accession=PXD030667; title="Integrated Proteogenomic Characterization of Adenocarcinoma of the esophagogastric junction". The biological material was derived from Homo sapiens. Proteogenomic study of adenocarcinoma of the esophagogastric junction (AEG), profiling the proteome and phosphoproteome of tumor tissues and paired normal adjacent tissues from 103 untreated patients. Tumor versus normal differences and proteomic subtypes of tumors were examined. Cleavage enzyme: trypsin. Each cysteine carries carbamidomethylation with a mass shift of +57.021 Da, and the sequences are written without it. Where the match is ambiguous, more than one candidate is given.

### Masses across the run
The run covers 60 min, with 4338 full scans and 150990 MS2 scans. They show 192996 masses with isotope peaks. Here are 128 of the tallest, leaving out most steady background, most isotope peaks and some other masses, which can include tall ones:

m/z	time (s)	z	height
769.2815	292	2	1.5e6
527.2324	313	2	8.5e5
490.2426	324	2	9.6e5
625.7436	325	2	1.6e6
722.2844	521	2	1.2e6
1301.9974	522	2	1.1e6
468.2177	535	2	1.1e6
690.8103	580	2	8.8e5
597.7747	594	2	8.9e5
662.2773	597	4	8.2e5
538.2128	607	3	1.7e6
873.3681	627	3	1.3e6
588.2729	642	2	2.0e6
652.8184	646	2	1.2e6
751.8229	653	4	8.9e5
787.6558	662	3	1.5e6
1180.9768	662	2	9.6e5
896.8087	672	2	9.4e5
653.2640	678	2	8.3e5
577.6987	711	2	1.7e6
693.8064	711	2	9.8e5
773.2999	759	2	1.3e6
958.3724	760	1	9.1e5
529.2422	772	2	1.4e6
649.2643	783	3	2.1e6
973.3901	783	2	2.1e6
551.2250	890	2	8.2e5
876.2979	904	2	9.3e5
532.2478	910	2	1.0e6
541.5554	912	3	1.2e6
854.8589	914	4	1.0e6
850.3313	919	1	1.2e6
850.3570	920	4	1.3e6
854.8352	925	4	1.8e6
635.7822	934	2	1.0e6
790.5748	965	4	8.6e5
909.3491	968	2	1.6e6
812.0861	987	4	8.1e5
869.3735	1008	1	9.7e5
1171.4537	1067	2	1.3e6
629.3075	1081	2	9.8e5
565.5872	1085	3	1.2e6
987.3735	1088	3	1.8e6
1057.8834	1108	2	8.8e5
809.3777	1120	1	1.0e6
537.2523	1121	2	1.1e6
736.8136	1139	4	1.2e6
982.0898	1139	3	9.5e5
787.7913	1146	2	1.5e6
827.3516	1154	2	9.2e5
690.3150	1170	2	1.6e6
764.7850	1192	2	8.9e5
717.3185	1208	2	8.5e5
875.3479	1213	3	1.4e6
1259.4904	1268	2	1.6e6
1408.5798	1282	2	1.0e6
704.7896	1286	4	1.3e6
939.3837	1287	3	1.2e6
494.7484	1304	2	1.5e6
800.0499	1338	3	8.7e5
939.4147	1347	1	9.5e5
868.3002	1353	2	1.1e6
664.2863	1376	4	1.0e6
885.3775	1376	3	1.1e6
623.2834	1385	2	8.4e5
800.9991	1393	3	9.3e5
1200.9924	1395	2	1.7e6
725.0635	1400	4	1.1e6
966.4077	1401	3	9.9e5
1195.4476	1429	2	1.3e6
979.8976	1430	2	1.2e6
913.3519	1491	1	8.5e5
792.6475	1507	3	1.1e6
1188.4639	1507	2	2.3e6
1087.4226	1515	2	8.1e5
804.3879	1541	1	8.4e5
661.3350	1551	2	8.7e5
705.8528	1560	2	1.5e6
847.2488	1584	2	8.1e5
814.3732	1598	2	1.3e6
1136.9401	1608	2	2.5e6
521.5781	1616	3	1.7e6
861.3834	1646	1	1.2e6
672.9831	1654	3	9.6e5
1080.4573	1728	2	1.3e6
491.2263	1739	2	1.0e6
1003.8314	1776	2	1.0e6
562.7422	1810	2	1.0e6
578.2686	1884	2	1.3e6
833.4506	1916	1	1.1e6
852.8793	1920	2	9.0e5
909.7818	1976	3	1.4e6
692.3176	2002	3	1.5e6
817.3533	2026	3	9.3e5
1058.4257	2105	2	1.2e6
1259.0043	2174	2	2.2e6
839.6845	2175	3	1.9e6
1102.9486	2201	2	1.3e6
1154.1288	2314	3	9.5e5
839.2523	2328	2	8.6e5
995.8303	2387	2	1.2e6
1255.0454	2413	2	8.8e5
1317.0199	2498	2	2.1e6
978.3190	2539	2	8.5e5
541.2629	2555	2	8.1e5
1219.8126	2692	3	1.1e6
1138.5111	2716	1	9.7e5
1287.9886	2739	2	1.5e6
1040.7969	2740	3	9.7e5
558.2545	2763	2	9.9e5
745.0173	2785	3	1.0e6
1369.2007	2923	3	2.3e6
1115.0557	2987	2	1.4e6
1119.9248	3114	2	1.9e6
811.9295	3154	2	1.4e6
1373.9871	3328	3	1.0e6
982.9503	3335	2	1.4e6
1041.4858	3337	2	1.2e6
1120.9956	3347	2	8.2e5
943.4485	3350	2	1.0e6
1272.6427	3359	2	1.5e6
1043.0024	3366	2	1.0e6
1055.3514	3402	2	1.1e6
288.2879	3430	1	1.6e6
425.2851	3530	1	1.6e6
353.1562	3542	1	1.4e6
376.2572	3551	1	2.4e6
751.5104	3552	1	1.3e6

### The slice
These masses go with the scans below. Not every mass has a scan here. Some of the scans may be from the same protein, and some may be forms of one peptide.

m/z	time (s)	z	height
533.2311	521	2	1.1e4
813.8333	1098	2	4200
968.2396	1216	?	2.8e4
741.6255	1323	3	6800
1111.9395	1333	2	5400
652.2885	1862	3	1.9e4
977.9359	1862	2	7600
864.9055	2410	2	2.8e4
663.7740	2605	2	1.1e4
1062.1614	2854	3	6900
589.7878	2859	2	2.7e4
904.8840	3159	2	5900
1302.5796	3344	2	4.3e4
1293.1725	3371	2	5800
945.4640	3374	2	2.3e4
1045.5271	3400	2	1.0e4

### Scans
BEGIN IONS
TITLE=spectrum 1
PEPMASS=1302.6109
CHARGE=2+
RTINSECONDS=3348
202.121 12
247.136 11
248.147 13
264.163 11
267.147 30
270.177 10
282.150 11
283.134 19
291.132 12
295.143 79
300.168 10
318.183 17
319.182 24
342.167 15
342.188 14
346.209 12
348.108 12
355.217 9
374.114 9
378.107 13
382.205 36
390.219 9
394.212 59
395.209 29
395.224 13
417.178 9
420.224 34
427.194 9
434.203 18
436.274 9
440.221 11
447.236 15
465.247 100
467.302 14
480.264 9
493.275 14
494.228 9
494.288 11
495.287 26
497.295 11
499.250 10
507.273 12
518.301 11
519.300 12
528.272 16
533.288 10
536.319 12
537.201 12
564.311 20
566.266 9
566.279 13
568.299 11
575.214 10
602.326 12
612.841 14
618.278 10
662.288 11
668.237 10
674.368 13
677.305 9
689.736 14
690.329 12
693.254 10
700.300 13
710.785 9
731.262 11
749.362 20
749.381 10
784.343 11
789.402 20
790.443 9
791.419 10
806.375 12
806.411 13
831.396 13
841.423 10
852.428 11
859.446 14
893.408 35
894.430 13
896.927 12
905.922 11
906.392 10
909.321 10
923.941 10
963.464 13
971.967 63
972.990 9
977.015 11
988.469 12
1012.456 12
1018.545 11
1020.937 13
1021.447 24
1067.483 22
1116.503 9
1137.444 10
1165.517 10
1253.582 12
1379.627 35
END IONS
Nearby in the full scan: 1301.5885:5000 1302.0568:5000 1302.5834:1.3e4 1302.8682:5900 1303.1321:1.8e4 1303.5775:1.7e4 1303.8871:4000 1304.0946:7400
Putative peptide: FFVAVPGQVIS(+79.97)PQSSSSGTDLTGDK
Certainty: 0.90
Protein: C-Jun-amino-terminal kinase-interacting protein 4 (SPAG9, O60271)
Peak assignments: 465.247 is b(4) | 295.143 is b(2) | 971.967 is y(20)-H3PO4++ | 394.212 is b(3) | 382.205 is internal VPGQ | 893.408 is y(9) | 1379.627 is y(14) | 267.147 is a(2) | 495.287 is internal PGQVI | 1067.483 is y(11) | 749.362 is y(7) | 564.311 is b(5) | 447.236 is b(4)-H2O | 806.375 is y(8) | 1012.456 is y(20)-NH3++ | 536.319 is a(5) | 690.329 is y(14)++ | 662.288 is internal PGQVIS(+79.97) | 533.288 is y(5)

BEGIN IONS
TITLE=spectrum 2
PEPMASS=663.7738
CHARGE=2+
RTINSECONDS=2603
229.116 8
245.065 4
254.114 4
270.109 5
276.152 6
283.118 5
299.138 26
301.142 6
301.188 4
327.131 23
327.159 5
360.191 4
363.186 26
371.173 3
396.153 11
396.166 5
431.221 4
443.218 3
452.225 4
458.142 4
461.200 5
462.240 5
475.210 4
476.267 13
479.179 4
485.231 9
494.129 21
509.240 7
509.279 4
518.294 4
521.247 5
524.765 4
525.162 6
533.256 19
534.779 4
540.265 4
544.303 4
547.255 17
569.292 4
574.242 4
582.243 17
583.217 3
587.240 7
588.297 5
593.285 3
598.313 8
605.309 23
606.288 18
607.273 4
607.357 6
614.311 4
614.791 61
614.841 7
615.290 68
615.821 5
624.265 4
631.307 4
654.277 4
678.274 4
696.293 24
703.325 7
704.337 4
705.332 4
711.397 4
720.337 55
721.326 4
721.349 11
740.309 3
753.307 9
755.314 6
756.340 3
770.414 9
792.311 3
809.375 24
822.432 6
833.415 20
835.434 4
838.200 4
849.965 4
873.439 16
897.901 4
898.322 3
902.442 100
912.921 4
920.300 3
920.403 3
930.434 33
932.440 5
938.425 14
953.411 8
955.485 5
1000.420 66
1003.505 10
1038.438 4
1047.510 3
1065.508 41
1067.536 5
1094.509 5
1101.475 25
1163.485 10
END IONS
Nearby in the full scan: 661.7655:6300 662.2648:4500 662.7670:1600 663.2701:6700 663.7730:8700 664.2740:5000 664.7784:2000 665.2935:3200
Putative peptide: YYS(+79.97)LDELSEK
Certainty: 0.99
Protein: Serine/threonine-protein phosphatase CPPED1 (CPPED1, Q9BRF8)
Peak assignments: 902.442 is y(8)-H3PO4 | 615.290 is prec-H3PO4++ isotope | 1000.420 is y(8) | 614.791 is prec-H3PO4++ | 720.337 is y(6) | 1065.508 is y(9)-H3PO4 | 363.186 is y(3) | 299.138 is a(2) | 605.309 is y(5) | 327.131 is b(2) | 494.129 is b(3) | 833.415 is y(7) | 533.256 is y(9)-H3PO4++ | 582.243 is y(9)++ | 476.267 is y(4) | 396.153 is b(3)-H3PO4 | 1163.485 is y(9) | 753.307 is b(6)-H3PO4 | 229.116 is internal LD | 953.411 is b(8)-H3PO4 | 509.240 is b(4)-H3PO4 | 276.152 is y(2) | 624.265 is b(5)-H3PO4

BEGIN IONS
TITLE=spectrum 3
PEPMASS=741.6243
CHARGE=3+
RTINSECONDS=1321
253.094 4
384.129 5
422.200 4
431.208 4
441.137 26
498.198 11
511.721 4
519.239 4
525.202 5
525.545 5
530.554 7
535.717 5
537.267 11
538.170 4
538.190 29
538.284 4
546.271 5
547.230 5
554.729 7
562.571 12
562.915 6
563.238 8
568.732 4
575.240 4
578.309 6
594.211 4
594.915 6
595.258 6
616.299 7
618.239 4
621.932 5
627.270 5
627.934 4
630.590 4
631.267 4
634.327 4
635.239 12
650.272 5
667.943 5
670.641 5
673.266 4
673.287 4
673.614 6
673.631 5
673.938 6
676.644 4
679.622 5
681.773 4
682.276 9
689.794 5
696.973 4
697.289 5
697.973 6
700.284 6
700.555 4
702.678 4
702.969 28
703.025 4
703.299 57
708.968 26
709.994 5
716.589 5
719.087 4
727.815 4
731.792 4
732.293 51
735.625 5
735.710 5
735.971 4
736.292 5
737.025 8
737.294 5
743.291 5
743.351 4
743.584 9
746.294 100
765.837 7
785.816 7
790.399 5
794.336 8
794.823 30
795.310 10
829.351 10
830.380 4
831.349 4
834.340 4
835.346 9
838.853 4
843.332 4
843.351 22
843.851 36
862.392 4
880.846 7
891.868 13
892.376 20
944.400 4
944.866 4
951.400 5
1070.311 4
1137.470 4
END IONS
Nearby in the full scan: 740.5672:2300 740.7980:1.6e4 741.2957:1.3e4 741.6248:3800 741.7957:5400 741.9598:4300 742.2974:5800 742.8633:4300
Putative peptide: DHMNASAQGHSPEEPPPPS(+79.97)SA
Certainty: 0.45
Not ruled out: DHMNASAQGHSPEEPPPPSS(+79.97)A (confidence 0.45)
Protein: BLOC-1-related complex subunit 8 (BORCS8, Q96FH0)
Peak assignments for the first candidate: 746.294 is b(14)++ | 732.293 is y(7) | 843.851 is b(16)++ isotope | 794.823 is b(15)++ | 538.190 is y(5) | 441.137 is y(4) | 708.968 is prec-H3PO4+++ | 843.351 is b(16)++ | 892.376 is b(17)++ isotope | 891.868 is b(17)++ | 635.239 is y(6) | 537.267 is y(6)-H3PO4 | 785.816 is b(15)-H2O++ | 737.294 is b(14)-H2O++ | 735.625 is prec-H2O+++ | 384.129 is b(3) | 681.773 is b(13)++ | 834.340 is b(16)-H2O++ | 843.332 is y(8)-H2O | 253.094 is b(2) | 634.327 is y(7)-H3PO4 | 568.732 is b(11)++ | 673.266 is b(13)-NH3++

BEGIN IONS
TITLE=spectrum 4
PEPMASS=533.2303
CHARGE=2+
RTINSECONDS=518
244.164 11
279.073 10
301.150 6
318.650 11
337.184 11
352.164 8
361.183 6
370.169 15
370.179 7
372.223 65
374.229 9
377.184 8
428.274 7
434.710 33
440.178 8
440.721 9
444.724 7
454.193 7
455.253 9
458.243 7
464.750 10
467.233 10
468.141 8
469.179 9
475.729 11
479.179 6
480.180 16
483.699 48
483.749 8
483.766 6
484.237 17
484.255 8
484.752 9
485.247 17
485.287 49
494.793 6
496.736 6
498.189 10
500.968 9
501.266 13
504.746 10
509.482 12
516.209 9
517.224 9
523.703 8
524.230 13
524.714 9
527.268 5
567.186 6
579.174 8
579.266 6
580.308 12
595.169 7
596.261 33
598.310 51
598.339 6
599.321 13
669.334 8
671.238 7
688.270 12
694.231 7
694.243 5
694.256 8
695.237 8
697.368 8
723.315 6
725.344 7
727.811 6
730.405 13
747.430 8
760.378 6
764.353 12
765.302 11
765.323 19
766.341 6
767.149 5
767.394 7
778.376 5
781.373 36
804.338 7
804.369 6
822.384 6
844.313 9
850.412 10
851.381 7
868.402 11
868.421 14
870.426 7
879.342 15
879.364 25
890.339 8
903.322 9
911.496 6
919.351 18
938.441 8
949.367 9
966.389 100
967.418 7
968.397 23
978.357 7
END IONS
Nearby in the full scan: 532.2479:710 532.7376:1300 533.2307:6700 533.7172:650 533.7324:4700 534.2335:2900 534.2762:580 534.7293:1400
Putative peptide: VSNS(+79.97)PEPQK
Certainty: 0.99
Protein: C-Jun-amino-terminal kinase-interacting protein 4 (SPAG9, O60271)
Peak assignments: 966.389 is y(8) | 372.223 is y(3) | 483.699 is y(8)++ | 781.373 is y(7)-H3PO4 | 434.710 is y(8)-H3PO4++ | 596.261 is b(6)-H3PO4 | 879.364 is y(7) | 765.323 is y(6) | 919.351 is b(8) | 370.169 is b(4)-H3PO4 | 868.421 is y(8)-H3PO4 | 501.266 is y(4) | 524.230 is prec-H2O++ | 580.308 is y(5)-H2O | 524.714 is prec-NH3++ | 949.367 is y(8)-NH3 | 440.178 is y(7)++ | 301.150 is b(3) | 694.243 is b(6)

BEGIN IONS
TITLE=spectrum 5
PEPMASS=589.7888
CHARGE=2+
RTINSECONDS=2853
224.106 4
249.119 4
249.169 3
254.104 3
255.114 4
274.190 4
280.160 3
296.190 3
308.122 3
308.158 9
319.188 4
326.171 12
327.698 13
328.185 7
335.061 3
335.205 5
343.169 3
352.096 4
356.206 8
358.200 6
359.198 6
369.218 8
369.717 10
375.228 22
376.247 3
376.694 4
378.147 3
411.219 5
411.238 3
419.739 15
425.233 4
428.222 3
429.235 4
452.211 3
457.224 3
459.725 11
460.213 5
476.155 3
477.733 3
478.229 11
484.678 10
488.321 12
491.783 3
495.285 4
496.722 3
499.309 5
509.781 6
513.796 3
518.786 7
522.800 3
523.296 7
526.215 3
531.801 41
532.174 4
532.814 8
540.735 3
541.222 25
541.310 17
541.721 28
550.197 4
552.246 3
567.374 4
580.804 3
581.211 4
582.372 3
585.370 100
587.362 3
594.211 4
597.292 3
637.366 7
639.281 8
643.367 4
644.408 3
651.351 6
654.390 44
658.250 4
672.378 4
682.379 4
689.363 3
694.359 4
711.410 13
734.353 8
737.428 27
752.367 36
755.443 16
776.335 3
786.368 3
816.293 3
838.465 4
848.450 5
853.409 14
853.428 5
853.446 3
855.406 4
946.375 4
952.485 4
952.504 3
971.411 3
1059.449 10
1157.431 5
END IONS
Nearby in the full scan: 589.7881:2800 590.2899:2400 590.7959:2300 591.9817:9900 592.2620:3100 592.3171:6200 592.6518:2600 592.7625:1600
Putative peptide: (-17.03)-QITTS(+79.97)PITVR
Certainty: 0.99
Protein: Serine/threonine-protein kinase LATS1 (LATS1, O95835)
Peak assignments: 585.370 is y(5) | 654.390 is y(6)-H3PO4 | 752.367 is y(6) | 375.228 is y(3) | 755.443 is y(7)-H3PO4 | 853.409 is y(7) | 327.698 is y(6)-H3PO4++ | 488.321 is y(4) | 326.171 is b(3) | 308.158 is b(3)-H2O | 734.353 is y(6)-H2O | 274.190 is y(2) | 594.211 is b(5) | 376.694 is y(6)++ | 477.733 is y(8)++

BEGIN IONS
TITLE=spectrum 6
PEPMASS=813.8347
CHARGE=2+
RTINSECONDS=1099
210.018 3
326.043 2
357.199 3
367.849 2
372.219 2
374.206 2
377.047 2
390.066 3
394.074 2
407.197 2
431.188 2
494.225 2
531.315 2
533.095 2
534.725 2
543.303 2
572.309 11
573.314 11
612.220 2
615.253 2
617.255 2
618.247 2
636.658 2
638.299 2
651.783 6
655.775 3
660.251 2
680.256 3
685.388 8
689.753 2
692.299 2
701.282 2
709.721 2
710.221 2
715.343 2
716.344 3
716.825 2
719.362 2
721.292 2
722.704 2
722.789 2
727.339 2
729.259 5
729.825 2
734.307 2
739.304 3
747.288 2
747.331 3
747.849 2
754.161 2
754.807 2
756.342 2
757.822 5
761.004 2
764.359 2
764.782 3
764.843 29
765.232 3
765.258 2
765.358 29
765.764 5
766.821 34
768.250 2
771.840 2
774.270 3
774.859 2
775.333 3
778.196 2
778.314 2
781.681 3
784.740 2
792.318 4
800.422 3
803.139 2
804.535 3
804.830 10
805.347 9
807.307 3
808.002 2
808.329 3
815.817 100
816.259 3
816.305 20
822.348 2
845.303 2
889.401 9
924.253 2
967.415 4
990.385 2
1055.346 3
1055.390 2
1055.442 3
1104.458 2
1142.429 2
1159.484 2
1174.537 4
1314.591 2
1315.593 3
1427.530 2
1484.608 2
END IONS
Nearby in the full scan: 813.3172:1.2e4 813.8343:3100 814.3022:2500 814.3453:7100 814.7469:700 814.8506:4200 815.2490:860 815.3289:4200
Putative peptide: AKDDDDS(+79.97)DIPTAQR
Certainty: 0.90
Protein: C-Jun-amino-terminal kinase-interacting protein 4 (SPAG9, O60271)
Peak assignments: 764.843 is prec-H3PO4++ | 572.309 is y(5) | 804.830 is prec-H2O++ | 685.388 is y(6) | 729.259 is b(7)-H3PO4 | 967.415 is y(8) | 1055.346 is b(9) | 800.422 is y(7) | 924.253 is b(8)-H2O | 660.251 is b(6) | 778.314 is y(13)++ | 1427.530 is y(12) | 374.206 is y(3)

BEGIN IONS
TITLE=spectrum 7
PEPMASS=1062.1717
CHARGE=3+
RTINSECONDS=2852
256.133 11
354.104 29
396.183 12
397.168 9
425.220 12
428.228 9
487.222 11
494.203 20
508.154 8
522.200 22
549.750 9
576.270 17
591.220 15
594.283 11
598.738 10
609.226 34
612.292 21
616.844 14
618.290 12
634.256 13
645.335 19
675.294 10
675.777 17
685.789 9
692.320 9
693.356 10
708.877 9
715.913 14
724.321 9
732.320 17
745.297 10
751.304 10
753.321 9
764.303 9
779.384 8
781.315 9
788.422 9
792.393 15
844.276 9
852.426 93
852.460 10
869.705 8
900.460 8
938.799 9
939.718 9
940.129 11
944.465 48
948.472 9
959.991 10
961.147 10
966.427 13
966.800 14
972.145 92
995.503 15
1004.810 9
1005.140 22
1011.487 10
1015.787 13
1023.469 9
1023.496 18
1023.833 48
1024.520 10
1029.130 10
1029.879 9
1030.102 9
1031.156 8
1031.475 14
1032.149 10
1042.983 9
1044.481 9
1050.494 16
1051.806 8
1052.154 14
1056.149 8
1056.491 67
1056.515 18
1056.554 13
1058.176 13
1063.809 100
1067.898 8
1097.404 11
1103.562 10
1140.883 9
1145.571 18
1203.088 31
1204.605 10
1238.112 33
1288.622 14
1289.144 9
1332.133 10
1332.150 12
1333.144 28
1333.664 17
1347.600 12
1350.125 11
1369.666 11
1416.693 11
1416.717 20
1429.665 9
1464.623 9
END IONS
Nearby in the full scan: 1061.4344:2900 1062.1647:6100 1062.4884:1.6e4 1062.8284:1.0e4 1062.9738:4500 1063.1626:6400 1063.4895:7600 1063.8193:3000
Putative peptide: ATT(+79.97)PASTANSDVATIPTDTPLKEENEGFVK
Certainty: 0.65
Not ruled out: AT(+79.97)TPASTANSDVATIPTDTPLKEENEGFVK (confidence 0.25)
Protein: C-Jun-amino-terminal kinase-interacting protein 4 (SPAG9, O60271)
Peak assignments for the first candidate: 852.426 is y(15)++ | 1056.491 is prec-NH3+++ | 944.465 is y(27)+++ | 609.226 is b(6) | 1238.112 is y(23)++ | 354.104 is b(3) | 522.200 is b(5) | 1005.140 is y(28)+++ isotope | 612.292 is b(7)-H3PO4 | 494.203 is a(5) | 645.335 is y(11)++ | 1145.571 is y(21)++ | 591.220 is b(6)-H2O | 1288.622 is y(24)++ | 1332.150 is y(25)++ | 1097.404 is b(11) | 256.133 is b(3)-H3PO4 | 693.356 is y(6) | 1464.623 is b(15)-NH3 | 781.315 is b(8) | 1004.810 is y(28)+++ | 1056.149 is prec-H2O+++ | 900.460 is y(16)-NH3++

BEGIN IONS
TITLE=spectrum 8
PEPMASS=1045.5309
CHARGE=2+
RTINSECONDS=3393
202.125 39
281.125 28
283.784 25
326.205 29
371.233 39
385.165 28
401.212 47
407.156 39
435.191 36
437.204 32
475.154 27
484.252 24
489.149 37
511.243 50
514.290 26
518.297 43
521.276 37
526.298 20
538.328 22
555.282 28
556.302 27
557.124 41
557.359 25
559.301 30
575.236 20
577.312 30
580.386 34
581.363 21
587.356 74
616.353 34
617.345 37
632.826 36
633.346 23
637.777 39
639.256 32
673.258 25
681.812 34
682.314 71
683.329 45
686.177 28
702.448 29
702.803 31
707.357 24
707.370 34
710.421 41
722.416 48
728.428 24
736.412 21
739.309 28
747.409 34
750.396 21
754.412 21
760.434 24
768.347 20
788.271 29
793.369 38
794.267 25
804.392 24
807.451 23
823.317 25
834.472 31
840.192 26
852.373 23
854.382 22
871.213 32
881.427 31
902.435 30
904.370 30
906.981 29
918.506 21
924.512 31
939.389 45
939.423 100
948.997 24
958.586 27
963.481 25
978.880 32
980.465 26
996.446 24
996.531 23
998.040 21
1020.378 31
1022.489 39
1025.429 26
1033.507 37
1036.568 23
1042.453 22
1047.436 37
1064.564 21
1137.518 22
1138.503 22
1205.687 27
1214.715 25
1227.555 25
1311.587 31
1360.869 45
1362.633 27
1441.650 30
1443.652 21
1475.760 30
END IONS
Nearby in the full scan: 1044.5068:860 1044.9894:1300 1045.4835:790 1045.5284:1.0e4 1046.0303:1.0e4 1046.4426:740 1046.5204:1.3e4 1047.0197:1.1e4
Putative peptide: SLGIFPLPAGDGLLT(+79.97)PDAQK
Certainty: 0.65
Protein: C-Jun-amino-terminal kinase-interacting protein 4 (SPAG9, O60271), if the peptide is right
Peak assignments: 518.297 is b(5) | 710.421 is b(7)-H2O | 371.233 is b(4) | 1022.489 is y(9) | 632.826 is y(13)-H3PO4++ | 681.812 is y(13)++ | 924.512 is y(9)-H3PO4 | 739.309 is y(6) | 1362.633 is y(13) | 728.428 is b(7) | 852.373 is y(7) | 996.531 is prec-H3PO4++ | 1137.518 is y(10) | 754.412 is y(7)-H3PO4

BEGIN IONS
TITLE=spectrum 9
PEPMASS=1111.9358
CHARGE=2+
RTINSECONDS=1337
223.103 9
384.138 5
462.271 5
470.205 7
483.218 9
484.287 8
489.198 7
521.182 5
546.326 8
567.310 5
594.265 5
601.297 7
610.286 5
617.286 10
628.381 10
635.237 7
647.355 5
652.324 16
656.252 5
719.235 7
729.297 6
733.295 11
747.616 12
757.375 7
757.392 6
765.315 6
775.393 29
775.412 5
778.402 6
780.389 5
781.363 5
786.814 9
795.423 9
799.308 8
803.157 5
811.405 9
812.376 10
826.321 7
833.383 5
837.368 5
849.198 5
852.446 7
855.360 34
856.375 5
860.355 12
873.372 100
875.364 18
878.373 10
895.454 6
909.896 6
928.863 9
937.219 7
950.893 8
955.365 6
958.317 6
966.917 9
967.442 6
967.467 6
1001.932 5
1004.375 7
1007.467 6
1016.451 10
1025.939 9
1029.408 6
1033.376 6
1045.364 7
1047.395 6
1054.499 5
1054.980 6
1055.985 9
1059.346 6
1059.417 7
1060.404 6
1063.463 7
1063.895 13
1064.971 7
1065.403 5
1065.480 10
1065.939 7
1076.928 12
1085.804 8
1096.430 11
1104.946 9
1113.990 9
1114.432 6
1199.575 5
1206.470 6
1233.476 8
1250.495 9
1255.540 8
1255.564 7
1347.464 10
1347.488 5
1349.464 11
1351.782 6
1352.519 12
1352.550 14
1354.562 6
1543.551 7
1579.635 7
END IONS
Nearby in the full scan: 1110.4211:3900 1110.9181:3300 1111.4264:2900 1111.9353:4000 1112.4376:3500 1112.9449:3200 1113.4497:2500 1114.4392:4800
Putative peptide: DHMNASAQGHS(+79.97)PEEPPPPSSA
Certainty: 0.85
Protein: BLOC-1-related complex subunit 8 (BORCS8, Q96FH0)
Peak assignments: 652.324 is y(7) | 1007.467 is y(10) | 656.252 is b(6) | 781.363 is y(8) | 384.138 is b(3)

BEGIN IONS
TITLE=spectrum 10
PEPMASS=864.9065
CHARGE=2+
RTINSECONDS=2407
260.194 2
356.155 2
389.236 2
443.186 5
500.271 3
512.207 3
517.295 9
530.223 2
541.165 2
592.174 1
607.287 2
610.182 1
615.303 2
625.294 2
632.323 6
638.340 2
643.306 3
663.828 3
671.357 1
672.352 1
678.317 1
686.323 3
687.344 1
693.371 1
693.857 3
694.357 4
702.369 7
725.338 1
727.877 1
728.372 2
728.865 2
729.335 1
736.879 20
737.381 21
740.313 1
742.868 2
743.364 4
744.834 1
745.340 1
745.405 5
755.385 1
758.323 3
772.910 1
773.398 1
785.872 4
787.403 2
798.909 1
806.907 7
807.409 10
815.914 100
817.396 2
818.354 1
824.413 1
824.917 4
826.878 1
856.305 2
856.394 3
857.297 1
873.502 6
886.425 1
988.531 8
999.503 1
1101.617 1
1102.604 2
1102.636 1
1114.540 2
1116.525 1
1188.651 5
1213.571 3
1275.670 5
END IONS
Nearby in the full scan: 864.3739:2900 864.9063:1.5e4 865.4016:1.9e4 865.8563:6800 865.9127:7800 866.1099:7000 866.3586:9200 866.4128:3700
Putative peptide: SAS(+79.97)QSSLDKLDQELK
Certainty: 0.98
Protein: C-Jun-amino-terminal kinase-interacting protein 4 (SPAG9, O60271)
Peak assignments: 815.914 is prec-H3PO4++ | 737.381 is y(13)-H3PO4++ isotope | 736.879 is y(13)-H3PO4++ | 517.295 is y(4) | 988.531 is y(8) | 702.369 is y(12)++ | 632.323 is y(5) | 873.502 is y(7) | 745.405 is y(6) | 443.186 is b(5)-H3PO4 | 1275.670 is y(11) | 1188.651 is y(10) | 785.872 is y(13)++ | 694.357 is y(12)-NH3++ isotope | 758.323 is b(8)-H3PO4 | 643.306 is b(7)-H3PO4 | 856.394 is prec-NH3++ | 686.323 is b(13)-H3PO4++ | 500.271 is y(4)-NH3 | 693.857 is y(12)-NH3++ | 1114.540 is b(11)-H3PO4 | 728.372 is y(6)-NH3 | 356.155 is b(4)-H3PO4 | 389.236 is y(3) | 260.194 is y(2) | 856.305 is b(8) | 530.223 is b(6)-H3PO4 | 541.165 is b(5) | 615.303 is y(5)-NH3 | 638.340 is y(11)++ | 742.868 is b(14)-H3PO4++ | 886.425 is b(9)-H3PO4 | 610.182 is b(6)-H2O | 1101.617 is y(9) | 693.371 is y(12)-H2O++ | 999.503 is b(10)-H3PO4

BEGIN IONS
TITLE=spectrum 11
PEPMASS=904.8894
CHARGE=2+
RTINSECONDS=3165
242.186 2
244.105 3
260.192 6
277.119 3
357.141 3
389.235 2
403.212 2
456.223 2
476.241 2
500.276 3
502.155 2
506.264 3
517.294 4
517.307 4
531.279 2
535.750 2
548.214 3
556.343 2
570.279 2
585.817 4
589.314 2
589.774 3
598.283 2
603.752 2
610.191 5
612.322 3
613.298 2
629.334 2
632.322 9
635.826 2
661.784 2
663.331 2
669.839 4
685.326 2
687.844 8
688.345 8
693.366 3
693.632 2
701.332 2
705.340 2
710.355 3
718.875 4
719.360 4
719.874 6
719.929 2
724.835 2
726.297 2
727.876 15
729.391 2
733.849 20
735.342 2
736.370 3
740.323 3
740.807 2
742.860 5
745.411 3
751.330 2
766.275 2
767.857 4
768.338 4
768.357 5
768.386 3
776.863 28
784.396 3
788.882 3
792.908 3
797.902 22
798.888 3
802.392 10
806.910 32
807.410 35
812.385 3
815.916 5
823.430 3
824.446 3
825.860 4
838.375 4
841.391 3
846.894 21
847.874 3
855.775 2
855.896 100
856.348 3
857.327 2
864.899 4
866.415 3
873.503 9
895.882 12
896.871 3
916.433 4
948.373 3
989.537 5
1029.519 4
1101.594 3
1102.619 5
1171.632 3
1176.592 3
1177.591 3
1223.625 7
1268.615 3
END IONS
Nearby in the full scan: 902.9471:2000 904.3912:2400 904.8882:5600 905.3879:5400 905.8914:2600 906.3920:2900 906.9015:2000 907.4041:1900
Relative to scan 10, the neutral mass is about 79.97 Da heavier. Recurring here: that scan's y(2), y(3), y(4), y(5), y(6), y(7) and y(9). Moved by the same mass, divided by the ion's charge: scan 10's y(10) to 1268.615, y(13)++ to 825.860.
Putative peptide: SAS(+79.97)QSS(+79.97)LDKLDQELK
Certainty: 0.90
Not ruled out: S(+79.97)ASQSS(+79.97)LDKLDQELK (confidence 0.05)
Protein: C-Jun-amino-terminal kinase-interacting protein 4 (SPAG9, O60271)
Peak assignments for the first candidate: 855.896 is prec-H3PO4++ | 776.863 is y(13)-H3PO4++ | 733.849 is y(12)-NH3++ | 895.882 is prec-H2O++ | 873.503 is y(7) | 632.322 is y(5) | 260.192 is y(2) | 610.191 is b(6)-H3PO4 | 585.817 is y(10)-H3PO4++ | 825.860 is y(13)++ | 517.294 is y(4) | 500.276 is y(4)-NH3 | 1268.615 is y(10) | 812.385 is y(14)-H3PO4++ | 693.366 is y(12)-H3PO4++ | 1101.594 is y(9) | 745.411 is y(6) | 766.275 is b(13)-H2O++ | 661.784 is b(12)-H3PO4++ | 629.334 is y(11)-H3PO4++ | 726.297 is b(13)-H3PO4++ | 242.186 is y(2)-H2O | 389.235 is y(3)

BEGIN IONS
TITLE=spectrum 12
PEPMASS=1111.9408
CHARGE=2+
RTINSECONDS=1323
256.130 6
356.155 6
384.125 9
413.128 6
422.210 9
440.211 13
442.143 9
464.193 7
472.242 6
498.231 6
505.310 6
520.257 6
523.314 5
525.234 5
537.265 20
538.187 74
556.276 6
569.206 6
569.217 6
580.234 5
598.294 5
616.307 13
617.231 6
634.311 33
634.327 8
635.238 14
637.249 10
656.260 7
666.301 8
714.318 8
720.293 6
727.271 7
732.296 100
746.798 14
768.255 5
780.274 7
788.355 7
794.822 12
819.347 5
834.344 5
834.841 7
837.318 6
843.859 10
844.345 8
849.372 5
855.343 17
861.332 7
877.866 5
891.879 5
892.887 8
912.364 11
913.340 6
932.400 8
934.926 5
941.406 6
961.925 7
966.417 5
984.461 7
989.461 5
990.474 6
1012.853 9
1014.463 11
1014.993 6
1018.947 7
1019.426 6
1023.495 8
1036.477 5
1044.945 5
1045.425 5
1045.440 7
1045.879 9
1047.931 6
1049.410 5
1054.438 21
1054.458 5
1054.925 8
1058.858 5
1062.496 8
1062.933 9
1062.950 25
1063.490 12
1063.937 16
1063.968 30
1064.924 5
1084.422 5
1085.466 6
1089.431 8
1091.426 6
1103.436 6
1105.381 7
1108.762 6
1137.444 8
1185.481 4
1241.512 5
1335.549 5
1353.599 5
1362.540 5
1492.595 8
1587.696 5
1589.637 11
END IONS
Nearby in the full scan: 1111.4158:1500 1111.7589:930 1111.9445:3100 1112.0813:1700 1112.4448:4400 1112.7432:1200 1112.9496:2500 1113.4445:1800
Putative peptide: DHMNASAQGHSPEEPPPPS(+79.97)SA
Certainty: 0.50
Not ruled out: DHMNASAQGHSPEEPPPPSS(+79.97)A (confidence 0.50)
Protein: BLOC-1-related complex subunit 8 (BORCS8, Q96FH0)
Peak assignments for the first candidate: 732.296 is y(7) | 538.187 is y(5) | 1062.950 is prec-H3PO4++ | 1054.438 is y(20)++ | 537.265 is y(6)-H3PO4 | 855.343 is b(8) | 635.238 is y(6) | 440.211 is y(5)-H3PO4 | 794.822 is b(15)++ | 912.364 is b(9) | 384.125 is b(3) | 634.327 is y(7)-H3PO4 | 727.271 is b(7) | 656.260 is y(12)++ | 834.841 is b(16)-NH3++ | 861.332 is y(8) | 1103.436 is prec-NH3++ | 617.231 is y(6)-H2O | 837.318 is b(8)-H2O | 569.217 is b(5) | 1045.425 is y(20)-H2O++ | 1049.410 is b(10) | 834.344 is b(16)-H2O++ | 891.879 is b(17)++ | 989.461 is y(10)-H3PO4 | 1362.540 is b(13)

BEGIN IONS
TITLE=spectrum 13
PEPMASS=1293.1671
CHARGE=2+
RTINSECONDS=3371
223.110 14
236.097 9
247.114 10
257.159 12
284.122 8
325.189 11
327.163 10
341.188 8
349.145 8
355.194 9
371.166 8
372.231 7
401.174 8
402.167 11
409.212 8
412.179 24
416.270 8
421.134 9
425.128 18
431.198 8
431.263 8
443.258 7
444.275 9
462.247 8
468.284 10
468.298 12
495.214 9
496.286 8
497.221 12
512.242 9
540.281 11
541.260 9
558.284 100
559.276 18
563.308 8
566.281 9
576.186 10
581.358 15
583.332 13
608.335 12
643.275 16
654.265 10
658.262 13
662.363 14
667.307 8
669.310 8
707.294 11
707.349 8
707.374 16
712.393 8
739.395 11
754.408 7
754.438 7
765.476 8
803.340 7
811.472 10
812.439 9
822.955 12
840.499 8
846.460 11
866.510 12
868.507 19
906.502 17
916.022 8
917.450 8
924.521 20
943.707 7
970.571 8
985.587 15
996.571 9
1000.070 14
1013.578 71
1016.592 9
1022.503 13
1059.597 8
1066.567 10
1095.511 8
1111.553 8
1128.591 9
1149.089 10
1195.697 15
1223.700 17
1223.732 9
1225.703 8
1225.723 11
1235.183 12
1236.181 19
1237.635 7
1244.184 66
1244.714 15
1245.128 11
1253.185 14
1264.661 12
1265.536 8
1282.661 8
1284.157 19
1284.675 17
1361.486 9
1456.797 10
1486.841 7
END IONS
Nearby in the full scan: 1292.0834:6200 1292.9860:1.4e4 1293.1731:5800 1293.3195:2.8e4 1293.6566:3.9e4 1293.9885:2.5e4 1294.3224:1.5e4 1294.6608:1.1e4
Putative peptide: ERPISLGIFPLPAGDGLLT(+79.97)PDAQK
Certainty: 0.90
Protein: C-Jun-amino-terminal kinase-interacting protein 4 (SPAG9, O60271)
Peak assignments: 558.284 is y(5) | 1013.578 is b(9) | 1244.184 is prec-H3PO4++ | 412.179 is internal PDAQ | 924.521 is y(9)-H3PO4 | 1284.157 is prec-H2O++ | 1223.700 is b(11) | 1284.675 is prec-NH3++ | 985.587 is a(9) | 1022.503 is y(9) | 1264.661 is y(13)-H3PO4 | 866.510 is b(8) | 257.159 is y(2)-H2O | 540.281 is y(5)-H2O | 468.284 is internal PISLG | 541.260 is y(5)-NH3 | 996.571 is b(9)-NH3 | 496.286 is b(4) | 1111.553 is b(21)-H2O++ | 431.263 is internal LGIF | 284.122 is internal PDA | 754.408 is y(7)-H3PO4

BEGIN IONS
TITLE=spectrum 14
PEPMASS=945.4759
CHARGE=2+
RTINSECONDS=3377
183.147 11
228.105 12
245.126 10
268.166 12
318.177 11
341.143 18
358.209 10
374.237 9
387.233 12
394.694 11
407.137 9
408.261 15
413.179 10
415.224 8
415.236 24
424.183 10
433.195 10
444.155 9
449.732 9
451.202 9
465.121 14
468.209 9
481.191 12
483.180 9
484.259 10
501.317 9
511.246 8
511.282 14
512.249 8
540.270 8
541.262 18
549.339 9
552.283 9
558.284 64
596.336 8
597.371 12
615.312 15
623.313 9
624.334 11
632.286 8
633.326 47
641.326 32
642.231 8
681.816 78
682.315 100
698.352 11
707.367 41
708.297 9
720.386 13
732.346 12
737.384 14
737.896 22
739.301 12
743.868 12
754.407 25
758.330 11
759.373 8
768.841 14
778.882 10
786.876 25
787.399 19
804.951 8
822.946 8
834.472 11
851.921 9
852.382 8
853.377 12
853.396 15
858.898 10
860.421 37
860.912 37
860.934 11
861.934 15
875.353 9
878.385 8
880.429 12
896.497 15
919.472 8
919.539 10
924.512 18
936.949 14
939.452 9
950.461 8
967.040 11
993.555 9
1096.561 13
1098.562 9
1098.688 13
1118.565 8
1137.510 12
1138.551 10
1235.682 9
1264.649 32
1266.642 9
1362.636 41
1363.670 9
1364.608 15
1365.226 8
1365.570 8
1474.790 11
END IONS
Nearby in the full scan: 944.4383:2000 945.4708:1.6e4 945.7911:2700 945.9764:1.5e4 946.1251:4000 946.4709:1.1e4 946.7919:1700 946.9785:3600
Putative peptide: GIFPLPAGDGLLT(+79.97)PDAQK
Certainty: 0.99
Protein: C-Jun-amino-terminal kinase-interacting protein 4 (SPAG9, O60271)
Peak assignments: 682.315 is y(13)++ isotope | 681.816 is y(13)++ | 558.284 is y(5) | 1362.636 is y(13) | 860.421 is y(16)++ | 1264.649 is y(13)-H3PO4 | 641.326 is y(6)-H3PO4 | 786.876 is y(15)++ | 754.407 is y(7)-H3PO4 | 415.236 is b(4) | 737.896 is y(15)-H3PO4++ | 341.143 is internal PAGD | 924.512 is y(9)-H3PO4 | 541.262 is y(5)-NH3 | 896.497 is prec-H3PO4++ | 936.949 is prec-NH3++ | 1096.561 is y(11)-H3PO4 | 1137.510 is y(10) | 739.301 is y(6) | 1474.790 is y(15)-H3PO4 | 318.177 is b(3) | 358.209 is internal IFP | 851.921 is y(16)-NH3++ | 852.382 is y(7) | 540.270 is y(5)-H2O | 511.246 is internal PAGDGL

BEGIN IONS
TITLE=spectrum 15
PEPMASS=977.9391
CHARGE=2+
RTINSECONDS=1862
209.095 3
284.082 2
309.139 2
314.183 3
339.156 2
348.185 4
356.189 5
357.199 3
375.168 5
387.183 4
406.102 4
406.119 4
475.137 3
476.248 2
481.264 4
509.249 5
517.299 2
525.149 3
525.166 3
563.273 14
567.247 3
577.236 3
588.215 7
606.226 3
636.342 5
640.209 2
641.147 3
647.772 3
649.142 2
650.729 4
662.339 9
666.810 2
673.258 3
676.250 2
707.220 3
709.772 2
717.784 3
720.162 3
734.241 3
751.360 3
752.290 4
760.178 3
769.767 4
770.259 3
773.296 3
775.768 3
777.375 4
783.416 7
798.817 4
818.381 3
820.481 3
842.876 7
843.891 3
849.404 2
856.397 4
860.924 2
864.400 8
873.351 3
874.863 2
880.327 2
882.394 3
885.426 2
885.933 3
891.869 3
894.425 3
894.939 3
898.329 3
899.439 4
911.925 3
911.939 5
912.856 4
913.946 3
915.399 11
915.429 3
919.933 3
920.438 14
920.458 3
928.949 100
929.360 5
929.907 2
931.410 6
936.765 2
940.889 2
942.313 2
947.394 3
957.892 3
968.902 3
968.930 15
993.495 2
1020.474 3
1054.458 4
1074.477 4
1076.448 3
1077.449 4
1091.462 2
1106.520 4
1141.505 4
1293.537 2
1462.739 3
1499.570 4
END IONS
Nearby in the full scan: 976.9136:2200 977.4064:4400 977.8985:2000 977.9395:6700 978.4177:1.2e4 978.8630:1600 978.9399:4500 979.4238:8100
Putative peptide: S(+79.97)HTSLKDELSDVSQGGSK
Certainty: 0.90
Not ruled out: SHT(+79.97)SLKDELSDVSQGGSK (confidence 0.05)
Protein: a variant or close relative of C-Jun-amino-terminal kinase-interacting protein 4 (SPAG9, O60271)
Peak assignments for the first candidate: 928.949 is prec-H3PO4++ | 968.930 is prec-H2O++ | 563.273 is y(6) | 662.339 is y(7) | 864.400 is y(9) | 588.215 is b(5)-H2O | 636.342 is b(6)-H3PO4 | 777.375 is y(8) | 1106.520 is y(11) | 348.185 is y(4) | 406.119 is b(3) | 885.933 is y(17)-NH3++ | 475.137 is b(4)-H2O | 606.226 is b(5) | 751.360 is b(7)-H3PO4 | 894.425 is y(17)++ | 1462.739 is y(14) | 476.248 is y(5) | 993.495 is b(9)-H3PO4 | 1293.537 is b(11) | 885.426 is y(17)-H2O++ | 1091.462 is b(9) | 666.810 is y(13)-NH3++

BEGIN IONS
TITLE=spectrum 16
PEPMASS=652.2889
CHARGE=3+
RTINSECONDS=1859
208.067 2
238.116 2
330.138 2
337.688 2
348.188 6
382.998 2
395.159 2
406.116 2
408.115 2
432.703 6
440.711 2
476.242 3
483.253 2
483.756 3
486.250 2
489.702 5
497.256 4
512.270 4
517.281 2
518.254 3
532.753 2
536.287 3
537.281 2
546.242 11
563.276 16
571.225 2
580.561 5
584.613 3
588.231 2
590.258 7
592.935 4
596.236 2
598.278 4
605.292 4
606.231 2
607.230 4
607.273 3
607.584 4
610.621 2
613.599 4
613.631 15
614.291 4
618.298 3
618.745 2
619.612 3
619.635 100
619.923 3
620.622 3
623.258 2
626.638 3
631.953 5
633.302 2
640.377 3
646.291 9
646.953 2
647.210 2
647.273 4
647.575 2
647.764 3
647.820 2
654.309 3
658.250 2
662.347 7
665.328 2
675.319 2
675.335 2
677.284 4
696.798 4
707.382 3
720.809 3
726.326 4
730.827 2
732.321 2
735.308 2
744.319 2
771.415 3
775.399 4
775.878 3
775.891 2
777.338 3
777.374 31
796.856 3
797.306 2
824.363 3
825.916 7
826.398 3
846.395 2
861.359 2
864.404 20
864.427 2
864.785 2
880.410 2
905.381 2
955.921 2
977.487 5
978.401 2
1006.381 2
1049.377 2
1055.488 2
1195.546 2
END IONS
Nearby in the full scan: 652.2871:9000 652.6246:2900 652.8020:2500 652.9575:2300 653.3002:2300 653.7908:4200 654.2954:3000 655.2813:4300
Same neutral mass as scan 15, in a different charge state and at about the same time. Shared peaks include that scan's b(3), b(5), y(4), y(5), y(6), y(7), y(8) and y(9).
Putative peptide: S(+79.97)HTSLKDELSDVSQGGSK
Certainty: 0.98
Protein: a variant or close relative of C-Jun-amino-terminal kinase-interacting protein 4 (SPAG9, O60271)
Peak assignments: 619.635 is prec-H3PO4+++ | 777.374 is y(8) | 864.404 is y(9) | 563.276 is y(6) | 546.242 is b(9)++ | 646.291 is prec-H2O+++ | 662.347 is y(7) | 825.916 is y(16)++ | 432.703 is y(9)++ | 348.188 is y(4) | 489.702 is b(8)++ | 977.487 is y(10) | 598.278 is b(11)-H3PO4++ | 647.273 is b(11)++ | 775.399 is y(15)++ | 696.798 is b(12)++ | 497.256 is b(9)-H3PO4++ | 476.242 is y(5) | 824.363 is b(15)-NH3++ | 861.359 is b(16)++ | 440.711 is b(8)-H3PO4++ | 406.116 is b(3) | 880.410 is b(8)-H3PO4 | 846.395 is y(9)-H2O | 606.231 is b(5) | 647.820 is b(12)-H3PO4++ | 1195.546 is b(11)-H3PO4 | 675.335 is y(13)++ | 978.401 is b(8)

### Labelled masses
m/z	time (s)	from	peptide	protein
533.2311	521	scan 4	VSNS(+79.97)PEPQK	SPAG9
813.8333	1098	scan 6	AKDDDDS(+79.97)DIPTAQR	SPAG9
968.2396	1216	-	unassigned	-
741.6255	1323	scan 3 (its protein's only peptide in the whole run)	DHMNASAQGHSPEEPPPPS(+79.97)SA (site uncertain)	BORCS8 (rests on one peptide)
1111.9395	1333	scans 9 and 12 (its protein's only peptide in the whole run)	DHMNASAQGHS(+79.97)PEEPPPPSSA	BORCS8 (rests on one peptide)
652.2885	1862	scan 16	S(+79.97)HTSLKDELSDVSQGGSK	a variant or close relative of SPAG9
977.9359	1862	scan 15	S(+79.97)HTSLKDELSDVSQGGSK (site uncertain)	a variant or close relative of SPAG9
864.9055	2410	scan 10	SAS(+79.97)QSSLDKLDQELK	SPAG9
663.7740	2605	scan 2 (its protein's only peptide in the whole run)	YYS(+79.97)LDELSEK	CPPED1 (rests on one peptide)
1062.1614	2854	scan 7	ATT(+79.97)PASTANSDVATIPTDTPLKEENEGFVK (site uncertain)	SPAG9
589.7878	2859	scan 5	(-17.03)-QITTS(+79.97)PITVR	LATS1
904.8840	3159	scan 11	SAS(+79.97)QSS(+79.97)LDKLDQELK (site uncertain)	SPAG9
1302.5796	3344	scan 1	FFVAVPGQVIS(+79.97)PQSSSSGTDLTGDK	SPAG9
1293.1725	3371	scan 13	ERPISLGIFPLPAGDGLLT(+79.97)PDAQK	SPAG9
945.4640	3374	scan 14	GIFPLPAGDGLLT(+79.97)PDAQK	SPAG9
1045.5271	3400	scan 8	SLGIFPLPAGDGLLT(+79.97)PDAQK (uncertain)	SPAG9, if the peptide is right

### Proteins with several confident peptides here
- Scans 1, 4, 6, 7, 10, 11, 13, 14, 15 and 16: 8 peptides of C-Jun-amino-terminal kinase-interacting protein 4 (SPAG9, O60271) or of its close relatives. Scan 8 may belong here too.